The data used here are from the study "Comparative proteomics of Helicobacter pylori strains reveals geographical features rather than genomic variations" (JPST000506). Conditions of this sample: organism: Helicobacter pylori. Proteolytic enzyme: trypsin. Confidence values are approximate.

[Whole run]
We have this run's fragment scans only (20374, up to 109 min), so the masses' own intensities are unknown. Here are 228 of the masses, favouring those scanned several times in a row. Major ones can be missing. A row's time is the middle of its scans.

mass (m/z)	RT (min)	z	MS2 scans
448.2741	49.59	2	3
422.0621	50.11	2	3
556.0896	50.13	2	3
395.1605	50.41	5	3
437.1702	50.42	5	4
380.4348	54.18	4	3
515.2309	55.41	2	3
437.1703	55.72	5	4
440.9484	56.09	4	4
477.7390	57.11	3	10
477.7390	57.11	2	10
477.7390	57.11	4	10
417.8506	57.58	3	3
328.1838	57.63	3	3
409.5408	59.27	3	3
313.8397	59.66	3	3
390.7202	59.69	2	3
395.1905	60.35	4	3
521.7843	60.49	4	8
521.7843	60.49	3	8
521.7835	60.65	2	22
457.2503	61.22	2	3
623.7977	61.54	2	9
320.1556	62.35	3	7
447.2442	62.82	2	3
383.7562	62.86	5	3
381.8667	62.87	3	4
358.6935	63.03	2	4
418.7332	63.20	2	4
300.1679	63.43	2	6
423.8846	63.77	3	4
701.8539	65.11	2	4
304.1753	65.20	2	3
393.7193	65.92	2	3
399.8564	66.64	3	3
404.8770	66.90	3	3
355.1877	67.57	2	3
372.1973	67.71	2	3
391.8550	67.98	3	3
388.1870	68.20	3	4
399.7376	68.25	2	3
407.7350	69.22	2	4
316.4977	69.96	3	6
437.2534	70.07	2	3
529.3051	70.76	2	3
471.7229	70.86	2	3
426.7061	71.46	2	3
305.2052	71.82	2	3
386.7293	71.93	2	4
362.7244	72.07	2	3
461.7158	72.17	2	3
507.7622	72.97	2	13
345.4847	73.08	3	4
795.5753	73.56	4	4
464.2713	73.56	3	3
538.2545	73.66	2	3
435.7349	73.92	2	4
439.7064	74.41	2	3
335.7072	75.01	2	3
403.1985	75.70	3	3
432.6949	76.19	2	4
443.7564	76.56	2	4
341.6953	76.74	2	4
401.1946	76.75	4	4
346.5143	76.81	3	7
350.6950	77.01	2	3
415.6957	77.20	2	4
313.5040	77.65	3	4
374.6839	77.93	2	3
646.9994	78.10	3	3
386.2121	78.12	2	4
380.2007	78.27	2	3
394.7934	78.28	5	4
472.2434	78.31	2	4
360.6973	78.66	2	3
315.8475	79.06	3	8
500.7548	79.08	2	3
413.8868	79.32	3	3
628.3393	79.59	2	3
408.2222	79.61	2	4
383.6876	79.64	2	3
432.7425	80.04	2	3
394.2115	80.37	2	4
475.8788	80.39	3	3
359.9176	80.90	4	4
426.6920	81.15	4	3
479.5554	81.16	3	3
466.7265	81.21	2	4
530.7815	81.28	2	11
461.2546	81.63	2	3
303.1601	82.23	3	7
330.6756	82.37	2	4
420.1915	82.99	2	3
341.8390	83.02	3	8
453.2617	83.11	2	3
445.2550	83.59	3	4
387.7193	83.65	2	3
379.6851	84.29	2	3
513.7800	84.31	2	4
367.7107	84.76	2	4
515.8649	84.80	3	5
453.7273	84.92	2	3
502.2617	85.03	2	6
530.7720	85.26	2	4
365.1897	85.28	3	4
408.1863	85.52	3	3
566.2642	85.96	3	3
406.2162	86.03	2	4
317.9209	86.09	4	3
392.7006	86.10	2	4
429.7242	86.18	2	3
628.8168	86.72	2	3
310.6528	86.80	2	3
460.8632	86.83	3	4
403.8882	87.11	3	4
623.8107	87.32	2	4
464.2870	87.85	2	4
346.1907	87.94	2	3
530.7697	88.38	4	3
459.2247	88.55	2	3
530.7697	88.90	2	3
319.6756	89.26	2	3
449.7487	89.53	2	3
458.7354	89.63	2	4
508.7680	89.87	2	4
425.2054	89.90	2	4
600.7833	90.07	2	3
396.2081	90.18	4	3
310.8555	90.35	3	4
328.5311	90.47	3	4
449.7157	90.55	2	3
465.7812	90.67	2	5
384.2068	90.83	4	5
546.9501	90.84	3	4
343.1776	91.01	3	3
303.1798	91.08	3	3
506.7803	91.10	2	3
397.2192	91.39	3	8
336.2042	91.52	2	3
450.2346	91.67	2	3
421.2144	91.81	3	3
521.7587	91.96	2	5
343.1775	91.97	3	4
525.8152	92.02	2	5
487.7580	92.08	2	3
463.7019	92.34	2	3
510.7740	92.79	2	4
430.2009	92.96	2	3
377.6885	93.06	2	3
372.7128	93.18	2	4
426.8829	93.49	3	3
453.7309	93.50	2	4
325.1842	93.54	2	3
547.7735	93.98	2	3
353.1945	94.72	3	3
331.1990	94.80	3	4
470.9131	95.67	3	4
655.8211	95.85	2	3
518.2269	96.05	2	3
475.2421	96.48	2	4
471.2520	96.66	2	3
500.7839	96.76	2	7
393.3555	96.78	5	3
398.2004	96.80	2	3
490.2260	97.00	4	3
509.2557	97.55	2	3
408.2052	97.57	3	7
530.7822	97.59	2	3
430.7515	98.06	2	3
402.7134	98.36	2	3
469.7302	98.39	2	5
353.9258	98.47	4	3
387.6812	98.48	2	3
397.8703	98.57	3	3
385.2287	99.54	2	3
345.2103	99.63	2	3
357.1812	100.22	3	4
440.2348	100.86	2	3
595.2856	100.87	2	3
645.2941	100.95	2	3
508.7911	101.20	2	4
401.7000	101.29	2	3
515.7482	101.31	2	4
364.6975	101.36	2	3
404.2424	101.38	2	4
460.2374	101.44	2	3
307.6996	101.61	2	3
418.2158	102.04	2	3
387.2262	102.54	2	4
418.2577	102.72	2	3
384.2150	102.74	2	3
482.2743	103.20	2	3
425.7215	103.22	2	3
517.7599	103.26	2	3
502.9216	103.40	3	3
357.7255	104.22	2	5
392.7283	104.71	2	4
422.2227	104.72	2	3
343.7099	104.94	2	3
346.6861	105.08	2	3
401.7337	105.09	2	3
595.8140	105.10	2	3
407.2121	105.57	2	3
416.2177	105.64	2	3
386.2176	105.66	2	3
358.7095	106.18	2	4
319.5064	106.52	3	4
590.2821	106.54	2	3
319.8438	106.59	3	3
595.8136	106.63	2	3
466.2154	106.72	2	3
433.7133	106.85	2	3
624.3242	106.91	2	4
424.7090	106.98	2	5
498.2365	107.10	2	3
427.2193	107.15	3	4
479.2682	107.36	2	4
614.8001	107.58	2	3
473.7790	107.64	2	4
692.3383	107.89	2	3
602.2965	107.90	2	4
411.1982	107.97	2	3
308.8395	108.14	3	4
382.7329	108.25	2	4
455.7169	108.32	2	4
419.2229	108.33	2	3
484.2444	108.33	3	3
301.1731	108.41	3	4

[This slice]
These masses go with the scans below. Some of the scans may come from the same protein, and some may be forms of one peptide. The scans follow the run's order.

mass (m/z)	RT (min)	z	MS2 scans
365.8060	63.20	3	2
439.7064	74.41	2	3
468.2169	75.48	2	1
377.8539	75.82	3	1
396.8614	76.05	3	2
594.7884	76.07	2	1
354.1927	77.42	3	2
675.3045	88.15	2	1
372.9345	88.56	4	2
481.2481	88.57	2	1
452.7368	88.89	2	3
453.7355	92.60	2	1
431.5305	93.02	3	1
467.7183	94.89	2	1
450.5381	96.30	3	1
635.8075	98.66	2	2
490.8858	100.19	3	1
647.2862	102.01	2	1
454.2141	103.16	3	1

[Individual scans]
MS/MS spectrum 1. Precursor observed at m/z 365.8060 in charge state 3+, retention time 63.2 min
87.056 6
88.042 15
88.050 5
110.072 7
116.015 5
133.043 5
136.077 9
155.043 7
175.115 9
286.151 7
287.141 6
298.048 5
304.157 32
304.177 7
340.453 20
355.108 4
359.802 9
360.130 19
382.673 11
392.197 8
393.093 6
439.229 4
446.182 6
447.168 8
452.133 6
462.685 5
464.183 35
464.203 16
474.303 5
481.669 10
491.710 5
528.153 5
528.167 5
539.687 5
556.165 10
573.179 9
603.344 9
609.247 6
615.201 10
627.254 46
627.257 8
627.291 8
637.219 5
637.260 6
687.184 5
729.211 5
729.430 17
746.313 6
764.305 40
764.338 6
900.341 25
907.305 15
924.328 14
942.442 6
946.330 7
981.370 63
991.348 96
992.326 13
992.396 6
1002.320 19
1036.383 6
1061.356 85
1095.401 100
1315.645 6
Candidates, best first:
* NGC[Carbamidomethyl]HYC[Carbamidomethyl]ER: very strong, 99%
Protein: Thioredoxin fold domain-containing protein (HGK51_05095, A0ABD7CDU5)
Identified fragments: a1 87.056 | H immonium 110.072 | C(cam) immonium 133.043 | Y immonium 136.077 | b2-NH3 155.043 | y1 175.115 | y2-H2O 286.151 | y2-NH3 287.141 | y2 304.157 | precursor-H2O^3 359.802 | precursor-NH3^3 360.130 | y3-H2O 446.182 | y3-NH3 447.168 | b4-NH3 452.133 | y6^2 462.685 | y3 464.183 | y4-H2O 609.247 | b5-NH3 615.201 | y4 627.254 | y5-H2O 746.313 | y5 764.305 | y6-NH3 907.305 | y6 924.328 | y7 981.370 | precursor 1095.401

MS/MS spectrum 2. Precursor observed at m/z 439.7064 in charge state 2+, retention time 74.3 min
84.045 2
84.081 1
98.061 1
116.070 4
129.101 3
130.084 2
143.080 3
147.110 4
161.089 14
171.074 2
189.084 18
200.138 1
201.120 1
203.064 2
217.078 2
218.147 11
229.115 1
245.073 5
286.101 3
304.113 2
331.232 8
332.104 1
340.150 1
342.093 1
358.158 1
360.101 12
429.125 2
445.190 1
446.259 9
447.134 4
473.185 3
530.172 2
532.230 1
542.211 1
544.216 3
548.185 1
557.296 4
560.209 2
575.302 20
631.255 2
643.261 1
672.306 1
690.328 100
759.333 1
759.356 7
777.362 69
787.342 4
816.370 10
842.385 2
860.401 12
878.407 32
Candidates, best first:
* TSDEDLAK: very strong, 99%
Protein: DUF1104 domain-containing protein (F7218_05370, A0A7K1P0Q4)
Identified fragments: E-H2O immonium 84.045 | K-NH3 immonium 84.081 | y1-H2O 129.101 | y1-NH3 130.084 | y1 147.110 | a2 161.089 | b2-H2O 171.074 | b2 189.084 | y2-H2O 200.138 | y2-NH3 201.120 | internal SD 203.064 | y2 218.147 | internal DL 229.115 | b3-H2O 286.101 | b3 304.113 | y3 331.232 | internal EDL-H2O 340.150 | internal DED-H2O 342.093 | internal EDL 358.158 | internal DED 360.101 | y4 446.259 | internal SDED 447.134 | internal DEDL 473.185 | b5-H2O 530.172 | b5 548.185 | y5-H2O 557.296 | y5 575.302 | b6-H2O 643.261 | y6 690.328 | y7-H2O 759.356 | y7 777.362 | precursor 878.407

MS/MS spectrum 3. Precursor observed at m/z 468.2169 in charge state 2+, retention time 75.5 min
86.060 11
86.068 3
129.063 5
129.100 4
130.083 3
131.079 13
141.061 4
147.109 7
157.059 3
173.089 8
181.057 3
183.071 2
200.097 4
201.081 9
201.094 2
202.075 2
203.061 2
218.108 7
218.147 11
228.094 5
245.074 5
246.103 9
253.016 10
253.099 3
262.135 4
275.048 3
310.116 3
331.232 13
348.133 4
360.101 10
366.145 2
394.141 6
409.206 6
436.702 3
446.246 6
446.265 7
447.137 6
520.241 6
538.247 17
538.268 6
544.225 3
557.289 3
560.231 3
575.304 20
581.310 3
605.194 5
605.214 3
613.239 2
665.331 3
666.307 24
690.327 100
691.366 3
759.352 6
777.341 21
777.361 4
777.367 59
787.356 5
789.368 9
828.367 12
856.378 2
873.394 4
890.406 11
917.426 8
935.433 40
Compared with scan 2, the neutral mass is about 57.02 Da heavier. Recurring here: that scan's y2, y3, y4, y5, y6 and y7. Shifted by that mass: that scan's b5 to 605.214.
Candidates, best first:
* [Carbamidomethyl]-TSDEDLAK: strong, 85%
* another sequence or form: very weak, 15%
Protein: DUF1104 domain-containing protein (F7218_05370, A0A7K1P0Q4)
Identified fragments: a1 131.079 | y2 218.147 | b2-H2O 228.094 | y3 331.232 | internal DED 360.101 | y4 446.265 | internal SDED 447.137 | y5-H2O 557.289 | y5 575.304 | b5 605.214 | y6 690.327 | y7-H2O 759.352 | y7 777.361 | precursor 935.433

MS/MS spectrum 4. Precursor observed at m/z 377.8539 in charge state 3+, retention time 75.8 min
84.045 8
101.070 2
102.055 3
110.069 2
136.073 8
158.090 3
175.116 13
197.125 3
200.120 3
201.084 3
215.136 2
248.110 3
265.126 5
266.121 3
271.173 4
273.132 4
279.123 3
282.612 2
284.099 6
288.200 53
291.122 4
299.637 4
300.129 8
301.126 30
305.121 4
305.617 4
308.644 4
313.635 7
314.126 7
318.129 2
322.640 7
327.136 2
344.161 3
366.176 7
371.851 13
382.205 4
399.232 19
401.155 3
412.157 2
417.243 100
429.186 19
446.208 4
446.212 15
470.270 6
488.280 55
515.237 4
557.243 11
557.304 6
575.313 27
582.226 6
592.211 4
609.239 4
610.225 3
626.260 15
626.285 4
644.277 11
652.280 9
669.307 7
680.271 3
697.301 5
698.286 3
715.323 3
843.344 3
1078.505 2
Candidates, best first:
* YHQQSAEIR: very strong, 99%
Protein: 5'-nucleotidase, lipoprotein e(P4) family (RGC63_07010, A0A293V141)
Identified fragments: E-H2O immonium 84.045 | Q immonium 101.070 | E immonium 102.055 | H immonium 110.069 | Y immonium 136.073 | y1-NH3 158.090 | y1 175.116 | y3-H2O^2 200.120 | internal AE 201.084 | internal HQ 266.121 | y2-NH3 271.173 | a2 273.132 | b4^2 279.123 | y2 288.200 | b2 301.126 | b5-H2O^2 313.635 | b5-NH3^2 314.126 | b5^2 322.640 | precursor-H2O^3 371.851 | y3-H2O 399.232 | b3-NH3 412.157 | y3 417.243 | b3 429.186 | y4-H2O 470.270 | y4 488.280 | b4 557.243 | y5-H2O 557.304 | y5 575.313 | b5-H2O 626.260 | b5 644.277 | b6-H2O 697.301 | b6-NH3 698.286 | b6 715.323

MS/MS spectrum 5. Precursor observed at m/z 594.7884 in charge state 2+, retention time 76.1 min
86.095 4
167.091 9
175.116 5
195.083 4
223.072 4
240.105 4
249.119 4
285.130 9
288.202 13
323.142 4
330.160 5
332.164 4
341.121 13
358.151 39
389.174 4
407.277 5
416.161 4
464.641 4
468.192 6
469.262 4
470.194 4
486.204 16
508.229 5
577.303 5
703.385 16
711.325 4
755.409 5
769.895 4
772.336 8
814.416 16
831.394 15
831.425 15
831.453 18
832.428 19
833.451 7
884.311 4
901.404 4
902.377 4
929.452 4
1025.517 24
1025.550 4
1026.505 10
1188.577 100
Relative to scan 4, the neutral mass is about 57.02 Da heavier. The peaks in common include scan 4's y1 and y2. Shifted by that mass: that scan's b2 to 358.151, b3 to 486.204, b6 to 772.336.
Candidates, best first:
* YH[Carbamidomethyl]QQSAEIR: strong, 85%
* [Carbamidomethyl]-YHQQSAEIR: very weak, 5%
Too few site-determining ions to place the modification firmly.
Protein: 5'-nucleotidase, lipoprotein e(P4) family (RGC63_07010, A0A293V141)
Identified fragments for the leading candidate: L/I immonium 86.095 | y1 175.116 | y2 288.202 | a2 330.160 | b2 358.151 | b3-H2O 468.192 | b3 486.204 | y6 703.385 | b6 772.336 | y7-NH3 814.416 | y7 831.425 | y8 1025.517 | precursor 1188.577

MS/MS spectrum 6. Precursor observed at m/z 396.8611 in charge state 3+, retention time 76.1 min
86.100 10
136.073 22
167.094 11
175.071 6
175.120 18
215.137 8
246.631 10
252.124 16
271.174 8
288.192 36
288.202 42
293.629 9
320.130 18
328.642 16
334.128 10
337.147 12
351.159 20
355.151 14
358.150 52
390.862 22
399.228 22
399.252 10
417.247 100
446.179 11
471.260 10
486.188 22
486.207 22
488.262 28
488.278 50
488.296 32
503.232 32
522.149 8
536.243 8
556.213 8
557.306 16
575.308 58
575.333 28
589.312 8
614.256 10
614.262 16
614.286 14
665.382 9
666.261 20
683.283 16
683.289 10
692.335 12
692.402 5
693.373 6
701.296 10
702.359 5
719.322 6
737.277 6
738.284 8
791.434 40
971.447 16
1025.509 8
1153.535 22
The same neutral mass as scan 5, at another charge and at about the same time. A modification may sit on another residue here, which would move the fragments between the two sites. Shared peaks include that scan's b2, b3, y1 and y2.
Candidates, best first:
* [Carbamidomethyl]-YHQQSAEIR: weak, 55%
* YH[Carbamidomethyl]QQSAEIR: very weak, 35%
Too few site-determining ions to place the modification firmly.
Protein: 5'-nucleotidase, lipoprotein e(P4) family (RGC63_07010, A0A293V141)
Identified fragments for the leading candidate: Y immonium 136.073 | y1 175.120 | y2-NH3 271.174 | y2 288.202 | b5^2 351.159 | b2 358.150 | precursor-H2O^3 390.862 | y3-H2O 399.228 | y3 417.247 | y4-NH3 471.260 | b3 486.207 | y4 488.278 | y5-H2O 557.306 | y5 575.308 | b4 614.262 | b5-H2O 683.289 | b5 701.296

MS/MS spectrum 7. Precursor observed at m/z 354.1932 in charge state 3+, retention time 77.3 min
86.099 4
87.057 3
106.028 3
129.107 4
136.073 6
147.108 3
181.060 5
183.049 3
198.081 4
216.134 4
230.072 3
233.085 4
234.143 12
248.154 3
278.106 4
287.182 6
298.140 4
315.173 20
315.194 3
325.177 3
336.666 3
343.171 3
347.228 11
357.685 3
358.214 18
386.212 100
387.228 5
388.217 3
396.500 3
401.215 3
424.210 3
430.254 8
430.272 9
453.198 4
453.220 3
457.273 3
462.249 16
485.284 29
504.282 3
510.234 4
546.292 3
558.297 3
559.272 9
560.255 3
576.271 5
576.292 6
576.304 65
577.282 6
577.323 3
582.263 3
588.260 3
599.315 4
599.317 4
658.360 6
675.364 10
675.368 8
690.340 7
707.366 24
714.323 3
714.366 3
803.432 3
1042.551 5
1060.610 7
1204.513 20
Candidates, best first:
* RSAAVNDLSK: very strong, 99%
Protein: Cag pathogenicity island protein (cagA, Q9RF16)
Identified fragments: L/I immonium 86.099 | y2-H2O 216.134 | y2 234.143 | a3 287.182 | b3 315.173 | y3 347.228 | b7^2 357.685 | b4 386.212 | y4 462.249 | b5 485.284 | y5-H2O 558.297 | y5-NH3 559.272 | y5 576.304 | b6 599.317 | y6 675.368 | b7 714.366

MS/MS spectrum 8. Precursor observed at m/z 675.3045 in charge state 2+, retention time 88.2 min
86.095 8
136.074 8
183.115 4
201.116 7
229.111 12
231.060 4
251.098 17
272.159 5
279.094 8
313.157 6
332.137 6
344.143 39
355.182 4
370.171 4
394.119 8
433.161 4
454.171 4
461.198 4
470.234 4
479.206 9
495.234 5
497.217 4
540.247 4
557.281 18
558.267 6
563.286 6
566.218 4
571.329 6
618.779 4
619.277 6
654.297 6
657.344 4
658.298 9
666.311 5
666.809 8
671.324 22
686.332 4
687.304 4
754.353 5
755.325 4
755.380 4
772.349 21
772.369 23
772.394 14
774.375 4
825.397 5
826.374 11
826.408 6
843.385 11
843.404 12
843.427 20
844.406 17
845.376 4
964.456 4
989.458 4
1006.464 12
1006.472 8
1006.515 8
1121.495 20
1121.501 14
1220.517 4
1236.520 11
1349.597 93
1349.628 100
Candidates, best first:
* LDDYATNSH[Carbamidomethyl]TR: moderate, 70%
* another sequence or form: very weak, 30%
Protein: Cag pathogenicity island protein (cagA, Q9RF16) (or a close relative), if the peptide is right
Identified fragments: L/I immonium 86.095 | Y immonium 136.074 | b3 344.143 | y8-NH3^2 495.234 | y4-NH3 540.247 | y4 557.281 | y5-NH3 654.297 | precursor-H2O^2 666.311 | y5 671.324 | y6-H2O 754.353 | y6 772.369 | y7-H2O 825.397 | y7-NH3 826.374 | y7 843.404 | y8-NH3 989.458 | y8 1006.472 | y9 1121.495 | y10 1236.520

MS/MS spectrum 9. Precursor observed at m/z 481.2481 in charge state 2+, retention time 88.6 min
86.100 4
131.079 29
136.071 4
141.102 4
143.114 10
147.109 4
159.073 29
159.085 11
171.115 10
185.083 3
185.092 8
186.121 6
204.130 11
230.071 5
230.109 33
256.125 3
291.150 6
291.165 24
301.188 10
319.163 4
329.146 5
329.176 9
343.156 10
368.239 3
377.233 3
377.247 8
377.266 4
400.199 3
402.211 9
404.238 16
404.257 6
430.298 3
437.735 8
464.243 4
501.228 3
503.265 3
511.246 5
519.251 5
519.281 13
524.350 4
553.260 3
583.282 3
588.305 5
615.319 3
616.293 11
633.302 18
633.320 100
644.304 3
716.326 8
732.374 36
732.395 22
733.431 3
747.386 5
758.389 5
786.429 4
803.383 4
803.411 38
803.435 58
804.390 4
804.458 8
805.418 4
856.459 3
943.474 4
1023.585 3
Candidates, best first: not identified

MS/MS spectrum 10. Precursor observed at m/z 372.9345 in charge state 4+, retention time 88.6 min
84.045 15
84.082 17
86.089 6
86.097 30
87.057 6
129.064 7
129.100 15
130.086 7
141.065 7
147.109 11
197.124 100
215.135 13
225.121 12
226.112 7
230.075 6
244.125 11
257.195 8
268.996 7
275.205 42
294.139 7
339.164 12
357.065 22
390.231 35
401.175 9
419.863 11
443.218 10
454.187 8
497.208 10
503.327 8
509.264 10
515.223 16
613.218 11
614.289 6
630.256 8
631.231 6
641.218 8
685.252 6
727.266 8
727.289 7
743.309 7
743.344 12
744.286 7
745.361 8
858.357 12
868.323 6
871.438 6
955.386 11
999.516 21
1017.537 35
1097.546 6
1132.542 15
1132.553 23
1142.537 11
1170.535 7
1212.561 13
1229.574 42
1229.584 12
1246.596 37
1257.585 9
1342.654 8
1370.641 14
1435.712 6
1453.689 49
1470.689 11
Candidates, best first:
* ELNDERDNIDKK: very strong, 99%
Protein: Thioredoxin fold domain-containing protein (HGK51_05095, A0ABD7CDU5)
Identified fragments: E-H2O immonium 84.045 | L/I immonium 86.097 | y1-H2O 129.100 | y1-NH3 130.086 | y1 147.109 | a2 215.135 | b2-H2O 225.121 | y2-H2O 257.195 | y2 275.205 | b3-H2O 339.164 | y3 390.231 | internal DER 401.175 | b4-H2O 454.187 | y4 503.327 | y8^2 509.264 | y8-H2O 999.516 | y8 1017.537 | y9 1132.553 | y10-NH3 1229.574 | y10 1246.596 | y11-NH3 1342.654

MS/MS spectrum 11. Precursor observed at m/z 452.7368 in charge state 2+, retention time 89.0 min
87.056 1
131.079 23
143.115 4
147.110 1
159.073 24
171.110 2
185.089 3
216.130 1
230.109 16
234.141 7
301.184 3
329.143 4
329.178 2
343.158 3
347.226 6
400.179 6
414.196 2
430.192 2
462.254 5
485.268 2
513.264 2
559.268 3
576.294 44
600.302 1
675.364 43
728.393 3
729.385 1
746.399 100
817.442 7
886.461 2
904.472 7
Relative to scan 7, this peptide measures about 156.10 Da lighter. Recurring here: that scan's y2, y3, y4, y5 and y6. Shifted by that mass: that scan's b3 to 159.073 (b2 here), b4 to 230.109 (b3 here), b5 to 329.178 (b4 here).
Candidates, best first:
* SAAVNDLSK: very strong, 99%
Protein: Cag pathogenicity island protein (cagA, Q9RF16)
Identified fragments: a2 131.079 | internal AV-CO 143.115 | y1 147.110 | b2 159.073 | internal AV 171.110 | y2-H2O 216.130 | b3 230.109 | y2 234.141 | a4 301.184 | internal VND 329.143 | b4 329.178 | internal NDL 343.158 | y3 347.226 | internal AVND 400.179 | internal NDLS 430.192 | y4 462.254 | y5-NH3 559.268 | y5 576.294 | y6 675.364 | y7-H2O 728.393 | y7-NH3 729.385 | y7 746.399 | y8 817.442

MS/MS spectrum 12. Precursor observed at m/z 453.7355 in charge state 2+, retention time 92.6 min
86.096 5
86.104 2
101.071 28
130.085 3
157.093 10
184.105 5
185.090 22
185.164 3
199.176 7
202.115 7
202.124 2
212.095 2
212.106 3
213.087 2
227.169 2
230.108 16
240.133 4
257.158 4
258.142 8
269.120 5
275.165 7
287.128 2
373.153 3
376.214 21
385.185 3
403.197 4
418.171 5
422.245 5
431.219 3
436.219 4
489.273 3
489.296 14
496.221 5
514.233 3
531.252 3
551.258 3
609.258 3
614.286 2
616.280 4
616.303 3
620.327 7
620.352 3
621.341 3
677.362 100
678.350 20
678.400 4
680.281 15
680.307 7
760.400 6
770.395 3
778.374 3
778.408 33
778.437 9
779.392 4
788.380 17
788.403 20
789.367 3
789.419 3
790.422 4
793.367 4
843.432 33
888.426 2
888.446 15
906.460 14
Candidates, best first:
* [Carbamidomethyl]-ATGMLTQK: moderate, 80%
* another sequence or form: very weak, 20%
Protein: Cag pathogenicity island protein (cagA, Q9RF16), if the peptide is right
Identified fragments: L/I immonium 86.096 | a1 101.071 | y1-NH3 130.085 | a2 202.115 | b2-H2O 212.106 | b2 230.108 | y2-H2O 257.158 | y2-NH3 258.142 | b3-H2O 269.120 | y2 275.165 | b3 287.128 | y3 376.214 | internal TGML 403.197 | b4 418.171 | y4 489.296 | b5 531.252 | b6-H2O 614.286 | y5 620.352 | y6 677.362 | y7-H2O 760.400 | y7 778.408 | precursor 906.460

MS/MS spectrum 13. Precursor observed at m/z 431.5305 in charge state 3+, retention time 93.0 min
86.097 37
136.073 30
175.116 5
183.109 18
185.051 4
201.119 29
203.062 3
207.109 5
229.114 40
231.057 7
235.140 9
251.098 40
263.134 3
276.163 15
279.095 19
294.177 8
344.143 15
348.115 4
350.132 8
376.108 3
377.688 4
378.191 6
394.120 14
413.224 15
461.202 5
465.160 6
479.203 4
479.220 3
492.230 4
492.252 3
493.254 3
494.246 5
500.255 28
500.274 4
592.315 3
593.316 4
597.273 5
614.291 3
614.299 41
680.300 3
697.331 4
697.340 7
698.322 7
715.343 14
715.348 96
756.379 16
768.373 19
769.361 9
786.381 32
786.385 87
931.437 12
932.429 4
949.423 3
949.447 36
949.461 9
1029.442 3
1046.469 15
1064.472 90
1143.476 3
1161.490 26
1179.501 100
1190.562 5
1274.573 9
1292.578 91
Candidates, best first:
* LDDYATNSHTR: very strong, 99%
Protein: Cag pathogenicity island protein (cagA, Q9RF16) (or a close relative)
Identified fragments: L/I immonium 86.097 | Y immonium 136.073 | y1 175.116 | b2 229.114 | y2 276.163 | internal DY 279.095 | b3 344.143 | internal DYA 350.132 | internal DDY 394.120 | y3 413.224 | internal DDYA 465.160 | y4 500.255 | y5-NH3 597.273 | y5 614.299 | y6-H2O 697.340 | y6-NH3 698.322 | y6 715.348 | y7-H2O 768.373 | y7-NH3 769.361 | y7 786.385 | y8-H2O 931.437 | y8-NH3 932.429 | y8 949.447 | y9-H2O 1046.469 | y9 1064.472 | y10-H2O 1161.490 | y10 1179.501 | precursor 1292.578

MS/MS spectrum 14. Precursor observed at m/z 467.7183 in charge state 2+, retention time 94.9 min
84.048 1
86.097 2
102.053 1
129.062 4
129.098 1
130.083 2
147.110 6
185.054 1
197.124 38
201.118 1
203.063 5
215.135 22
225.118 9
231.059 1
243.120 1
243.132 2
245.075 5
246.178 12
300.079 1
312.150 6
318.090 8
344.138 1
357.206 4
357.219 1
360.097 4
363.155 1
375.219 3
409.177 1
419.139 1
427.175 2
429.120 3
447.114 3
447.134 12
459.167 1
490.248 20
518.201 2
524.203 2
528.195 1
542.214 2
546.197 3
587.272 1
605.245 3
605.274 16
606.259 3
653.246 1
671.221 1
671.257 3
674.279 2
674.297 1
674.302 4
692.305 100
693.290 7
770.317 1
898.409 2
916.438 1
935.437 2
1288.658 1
Candidates, best first:
* EISDDEVK: very strong, 99%
Protein: Tryptophan--tRNA ligase (trpS, P56396)
Identified fragments: L/I immonium 86.097 | a1 102.053 | y1-NH3 130.083 | y1 147.110 | internal SD-H2O 185.054 | internal SD 203.063 | a2 215.135 | b2-H2O 225.118 | internal DD 231.059 | b2 243.132 | internal DE 245.075 | y2 246.178 | internal SDD-H2O 300.079 | b3-H2O 312.150 | internal SDD 318.090 | y3-H2O 357.206 | y3 375.219 | b4-H2O 427.175 | internal SDDE 447.134 | internal DDEV 459.167 | y4 490.248 | y5 605.274 | y6-H2O 674.297 | y6 692.305 | b7-H2O 770.317

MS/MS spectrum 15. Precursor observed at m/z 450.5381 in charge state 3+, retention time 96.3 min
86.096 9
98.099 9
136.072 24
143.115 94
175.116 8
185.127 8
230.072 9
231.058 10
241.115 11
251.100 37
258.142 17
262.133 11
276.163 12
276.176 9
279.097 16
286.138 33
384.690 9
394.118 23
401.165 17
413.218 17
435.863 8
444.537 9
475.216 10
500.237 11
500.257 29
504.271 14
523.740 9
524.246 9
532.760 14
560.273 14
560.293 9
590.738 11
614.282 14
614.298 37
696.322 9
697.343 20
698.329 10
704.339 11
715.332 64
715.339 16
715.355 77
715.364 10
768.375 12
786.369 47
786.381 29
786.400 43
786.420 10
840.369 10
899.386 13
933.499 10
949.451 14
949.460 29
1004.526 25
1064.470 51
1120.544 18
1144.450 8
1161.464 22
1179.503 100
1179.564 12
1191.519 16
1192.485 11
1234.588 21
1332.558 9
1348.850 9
Against scan 13, the neutral mass is about 57.02 Da heavier. Recurring here: scan 13's y3, y4, y5, y6, y7, y8, y9 and y10. Shifted by that mass: that scan's b2 to 286.138, b3 to 401.165.
Candidates, best first:
* [Carbamidomethyl]-LDDYATNSHTR: weak, 60%
* LD[Carbamidomethyl]DYATNSHTR: very weak, 25%
* another sequence or form: very weak, 15%
Too few site-determining ions to place the modification firmly.
Protein: Cag pathogenicity island protein (cagA, Q9RF16) (or a close relative)
Identified fragments for the leading candidate: L/I immonium 86.096 | a1 143.115 | y1 175.116 | internal DY-CO 251.100 | a2 258.142 | y2 276.163 | internal DY 279.097 | b2 286.138 | y7-H2O^2 384.690 | b3 401.165 | y3 413.218 | precursor-H2O^3 444.537 | y4 500.257 | y9-H2O^2 523.740 | y9-H2O^2 13C 524.246 | y5 614.298 | y6-H2O 697.343 | y6-NH3 698.329 | y6 715.355 | y7-H2O 768.375 | y7 786.381 | y8 949.451 | y9 1064.470 | y10 1179.503

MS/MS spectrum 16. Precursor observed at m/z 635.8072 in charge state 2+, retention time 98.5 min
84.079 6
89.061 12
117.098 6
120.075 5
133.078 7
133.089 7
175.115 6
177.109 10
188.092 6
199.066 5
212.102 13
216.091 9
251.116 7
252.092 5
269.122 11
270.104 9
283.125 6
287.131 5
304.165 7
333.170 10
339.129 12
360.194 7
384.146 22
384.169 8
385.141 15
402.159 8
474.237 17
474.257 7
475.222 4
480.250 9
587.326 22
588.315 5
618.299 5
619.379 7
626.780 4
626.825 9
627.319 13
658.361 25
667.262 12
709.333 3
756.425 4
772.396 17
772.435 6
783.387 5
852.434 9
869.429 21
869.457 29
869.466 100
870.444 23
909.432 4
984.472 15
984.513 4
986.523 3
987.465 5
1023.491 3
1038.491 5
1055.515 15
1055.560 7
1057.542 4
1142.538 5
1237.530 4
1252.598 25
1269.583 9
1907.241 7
Candidates, best first:
* QSADPNAINNAR: very strong, 99%
Protein: Outer membrane protein (C2842_00145, A0AAC8MZ80)
Identified fragments: y1 175.115 | b2-NH3 199.066 | b2 216.091 | b3-H2O 269.122 | b3-NH3 270.104 | b3 287.131 | y3 360.194 | b4-H2O 384.146 | b4 402.159 | y4 474.237 | y5 587.326 | y6 658.361 | b7-NH3 667.262 | y7 772.396 | y8-NH3 852.434 | y8 869.457 | y9 984.472 | y10-NH3 1038.491 | y10 1055.515 | y11 1142.538

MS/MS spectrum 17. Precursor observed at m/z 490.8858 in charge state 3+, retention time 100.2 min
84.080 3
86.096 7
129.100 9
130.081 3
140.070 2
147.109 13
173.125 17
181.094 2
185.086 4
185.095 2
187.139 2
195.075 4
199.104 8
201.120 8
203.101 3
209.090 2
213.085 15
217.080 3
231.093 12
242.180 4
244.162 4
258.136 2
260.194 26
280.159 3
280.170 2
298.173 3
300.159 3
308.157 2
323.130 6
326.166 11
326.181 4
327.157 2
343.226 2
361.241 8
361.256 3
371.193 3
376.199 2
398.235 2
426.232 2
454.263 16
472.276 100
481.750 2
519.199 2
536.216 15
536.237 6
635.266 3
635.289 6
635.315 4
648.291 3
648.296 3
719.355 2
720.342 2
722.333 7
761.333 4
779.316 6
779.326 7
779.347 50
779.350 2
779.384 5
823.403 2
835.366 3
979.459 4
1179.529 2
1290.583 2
Candidates, best first:
* YQDTKDDEDLTK: weak, 55%
* another sequence or form: weak, 45%
Identified fragments: K-NH3 immonium 84.080 | L/I immonium 86.096 | y3 361.241 | y6 720.342 | y7 835.366 | y10 1179.529 | y11-NH3 1290.583

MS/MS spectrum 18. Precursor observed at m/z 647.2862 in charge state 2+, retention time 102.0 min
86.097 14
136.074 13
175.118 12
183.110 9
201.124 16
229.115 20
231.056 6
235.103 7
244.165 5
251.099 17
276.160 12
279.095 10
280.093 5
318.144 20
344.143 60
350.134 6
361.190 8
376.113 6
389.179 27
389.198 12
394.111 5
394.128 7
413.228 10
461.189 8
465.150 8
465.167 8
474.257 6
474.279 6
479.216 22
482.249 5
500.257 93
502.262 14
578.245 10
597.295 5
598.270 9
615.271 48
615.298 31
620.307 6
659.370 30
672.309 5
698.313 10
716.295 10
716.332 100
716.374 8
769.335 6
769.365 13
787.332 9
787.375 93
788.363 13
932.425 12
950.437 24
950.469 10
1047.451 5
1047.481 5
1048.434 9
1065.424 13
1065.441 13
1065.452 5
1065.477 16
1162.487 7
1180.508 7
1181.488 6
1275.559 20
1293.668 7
Relative to scan 13, the neutral mass is about 0.99 Da heavier. Shared peaks include scan 13's b2, b3, y1, y3 and y4. Moved by the same mass: scan 13's y6 to 716.332, y7 to 787.375, y8 to 950.437, y9 to 1065.452, y10 to 1180.508.
Candidates, best first:
* LDDYATN[Deamidated]SHTR: very strong, 99%
Protein: Cag pathogenicity island protein (cagA, Q9RF16) (or a close relative)
Identified fragments: L/I immonium 86.097 | Y immonium 136.074 | y1 175.118 | a2 201.124 | b2 229.115 | internal DY 279.095 | b3 344.143 | internal DYA 350.134 | y3 413.228 | y4-H2O 482.249 | y4 500.257 | b5 578.245 | y6-H2O 698.313 | y6 716.332 | y7-H2O 769.365 | y7 787.375 | y8-H2O 932.425 | y8 950.437 | y9-H2O 1047.451 | y9-NH3 1048.434 | y9 1065.452 | y10-H2O 1162.487 | y10 1180.508

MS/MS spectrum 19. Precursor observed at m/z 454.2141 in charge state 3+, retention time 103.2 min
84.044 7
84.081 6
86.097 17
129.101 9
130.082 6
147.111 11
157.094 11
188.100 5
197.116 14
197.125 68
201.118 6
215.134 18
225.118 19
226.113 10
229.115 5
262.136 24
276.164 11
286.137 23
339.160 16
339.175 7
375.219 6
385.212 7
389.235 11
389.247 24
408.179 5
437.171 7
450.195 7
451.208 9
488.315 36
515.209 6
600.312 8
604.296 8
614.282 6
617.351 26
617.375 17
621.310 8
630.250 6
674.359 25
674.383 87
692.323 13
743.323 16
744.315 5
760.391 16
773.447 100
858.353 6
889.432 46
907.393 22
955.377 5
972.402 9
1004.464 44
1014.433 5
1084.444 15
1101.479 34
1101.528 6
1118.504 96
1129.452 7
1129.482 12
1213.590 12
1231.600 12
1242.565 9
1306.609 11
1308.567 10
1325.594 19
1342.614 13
Against scan 10, the neutral mass is about 128.09 Da lighter. Recurring here: that scan's y1. Moved by the same mass: scan 10's y3 to 262.136 (y2 here), y8 to 889.432 (y7 here), y9 to 1004.464 (y8 here), y10 to 1118.504 (y9 here).
Candidates, best first:
* ELNDERDNIDK: very strong, 99%
Protein: Thioredoxin fold domain-containing protein (HGK51_05095, A0ABD7CDU5)
Identified fragments: E-H2O immonium 84.044 | K-NH3 immonium 84.081 | L/I immonium 86.097 | y1-H2O 129.101 | y1 147.111 | a2 215.134 | b2-H2O 225.118 | y2 262.136 | b3-H2O 339.160 | y3 375.219 | y5 604.296 | y6 760.391 | y7 889.432 | y8 1004.464 | y9-NH3 1101.479 | y9 1118.504 | y10-H2O 1213.590 | y10 1231.600

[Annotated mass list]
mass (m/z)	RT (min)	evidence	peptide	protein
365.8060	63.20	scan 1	NGC[Carbamidomethyl]HYC[Carbamidomethyl]ER	Thioredoxin fold domain-containing protein (A0ABD7CDU5)
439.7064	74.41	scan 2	TSDEDLAK	DUF1104 domain-containing protein (A0A7K1P0Q4)
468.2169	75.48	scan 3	[Carbamidomethyl]-TSDEDLAK	DUF1104 domain-containing protein (A0A7K1P0Q4)
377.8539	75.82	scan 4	YHQQSAEIR	5'-nucleotidase, lipoprotein e(P4) family (A0A293V141)
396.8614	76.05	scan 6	[Carbamidomethyl]-YHQQSAEIR (site uncertain)	5'-nucleotidase, lipoprotein e(P4) family (A0A293V141)
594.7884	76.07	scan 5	YH[Carbamidomethyl]QQSAEIR (site uncertain)	5'-nucleotidase, lipoprotein e(P4) family (A0A293V141)
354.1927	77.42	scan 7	RSAAVNDLSK	cagA
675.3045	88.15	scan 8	LDDYATNSH[Carbamidomethyl]TR (uncertain)	cagA (or a close relative), if the peptide is right
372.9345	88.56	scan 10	ELNDERDNIDKK	Thioredoxin fold domain-containing protein (A0ABD7CDU5)
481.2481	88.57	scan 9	unassigned	-
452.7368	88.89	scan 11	SAAVNDLSK	cagA
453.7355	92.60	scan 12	[Carbamidomethyl]-ATGMLTQK (uncertain)	cagA, if the peptide is right
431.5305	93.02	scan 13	LDDYATNSHTR	cagA (or a close relative)
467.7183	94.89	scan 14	EISDDEVK	trpS
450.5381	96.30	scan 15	[Carbamidomethyl]-LDDYATNSHTR (site uncertain)	cagA (or a close relative)
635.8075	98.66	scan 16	QSADPNAINNAR	Outer membrane protein (A0AAC8MZ80)
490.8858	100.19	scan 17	YQDTKDDEDLTK (uncertain)	-
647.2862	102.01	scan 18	LDDYATN[Deamidated]SHTR	cagA (or a close relative)
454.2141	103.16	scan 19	ELNDERDNIDK	Thioredoxin fold domain-containing protein (A0ABD7CDU5)

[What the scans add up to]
- Scans 1, 10 and 19: 3 peptides of Thioredoxin fold domain-containing protein (HGK51_05095, A0ABD7CDU5). These scans cover residues 47-58 and 87-94 of its 223 residues.
- Scans 7, 11, 13, 15 and 18: 3 peptides of Cag pathogenicity island protein (cagA, Q9RF16). These scans cover residues 973-982 and 1047-1057 of its 1173 residues. 1 of the peptides could also come from a close relative. Scans 8 and 12 may belong here too.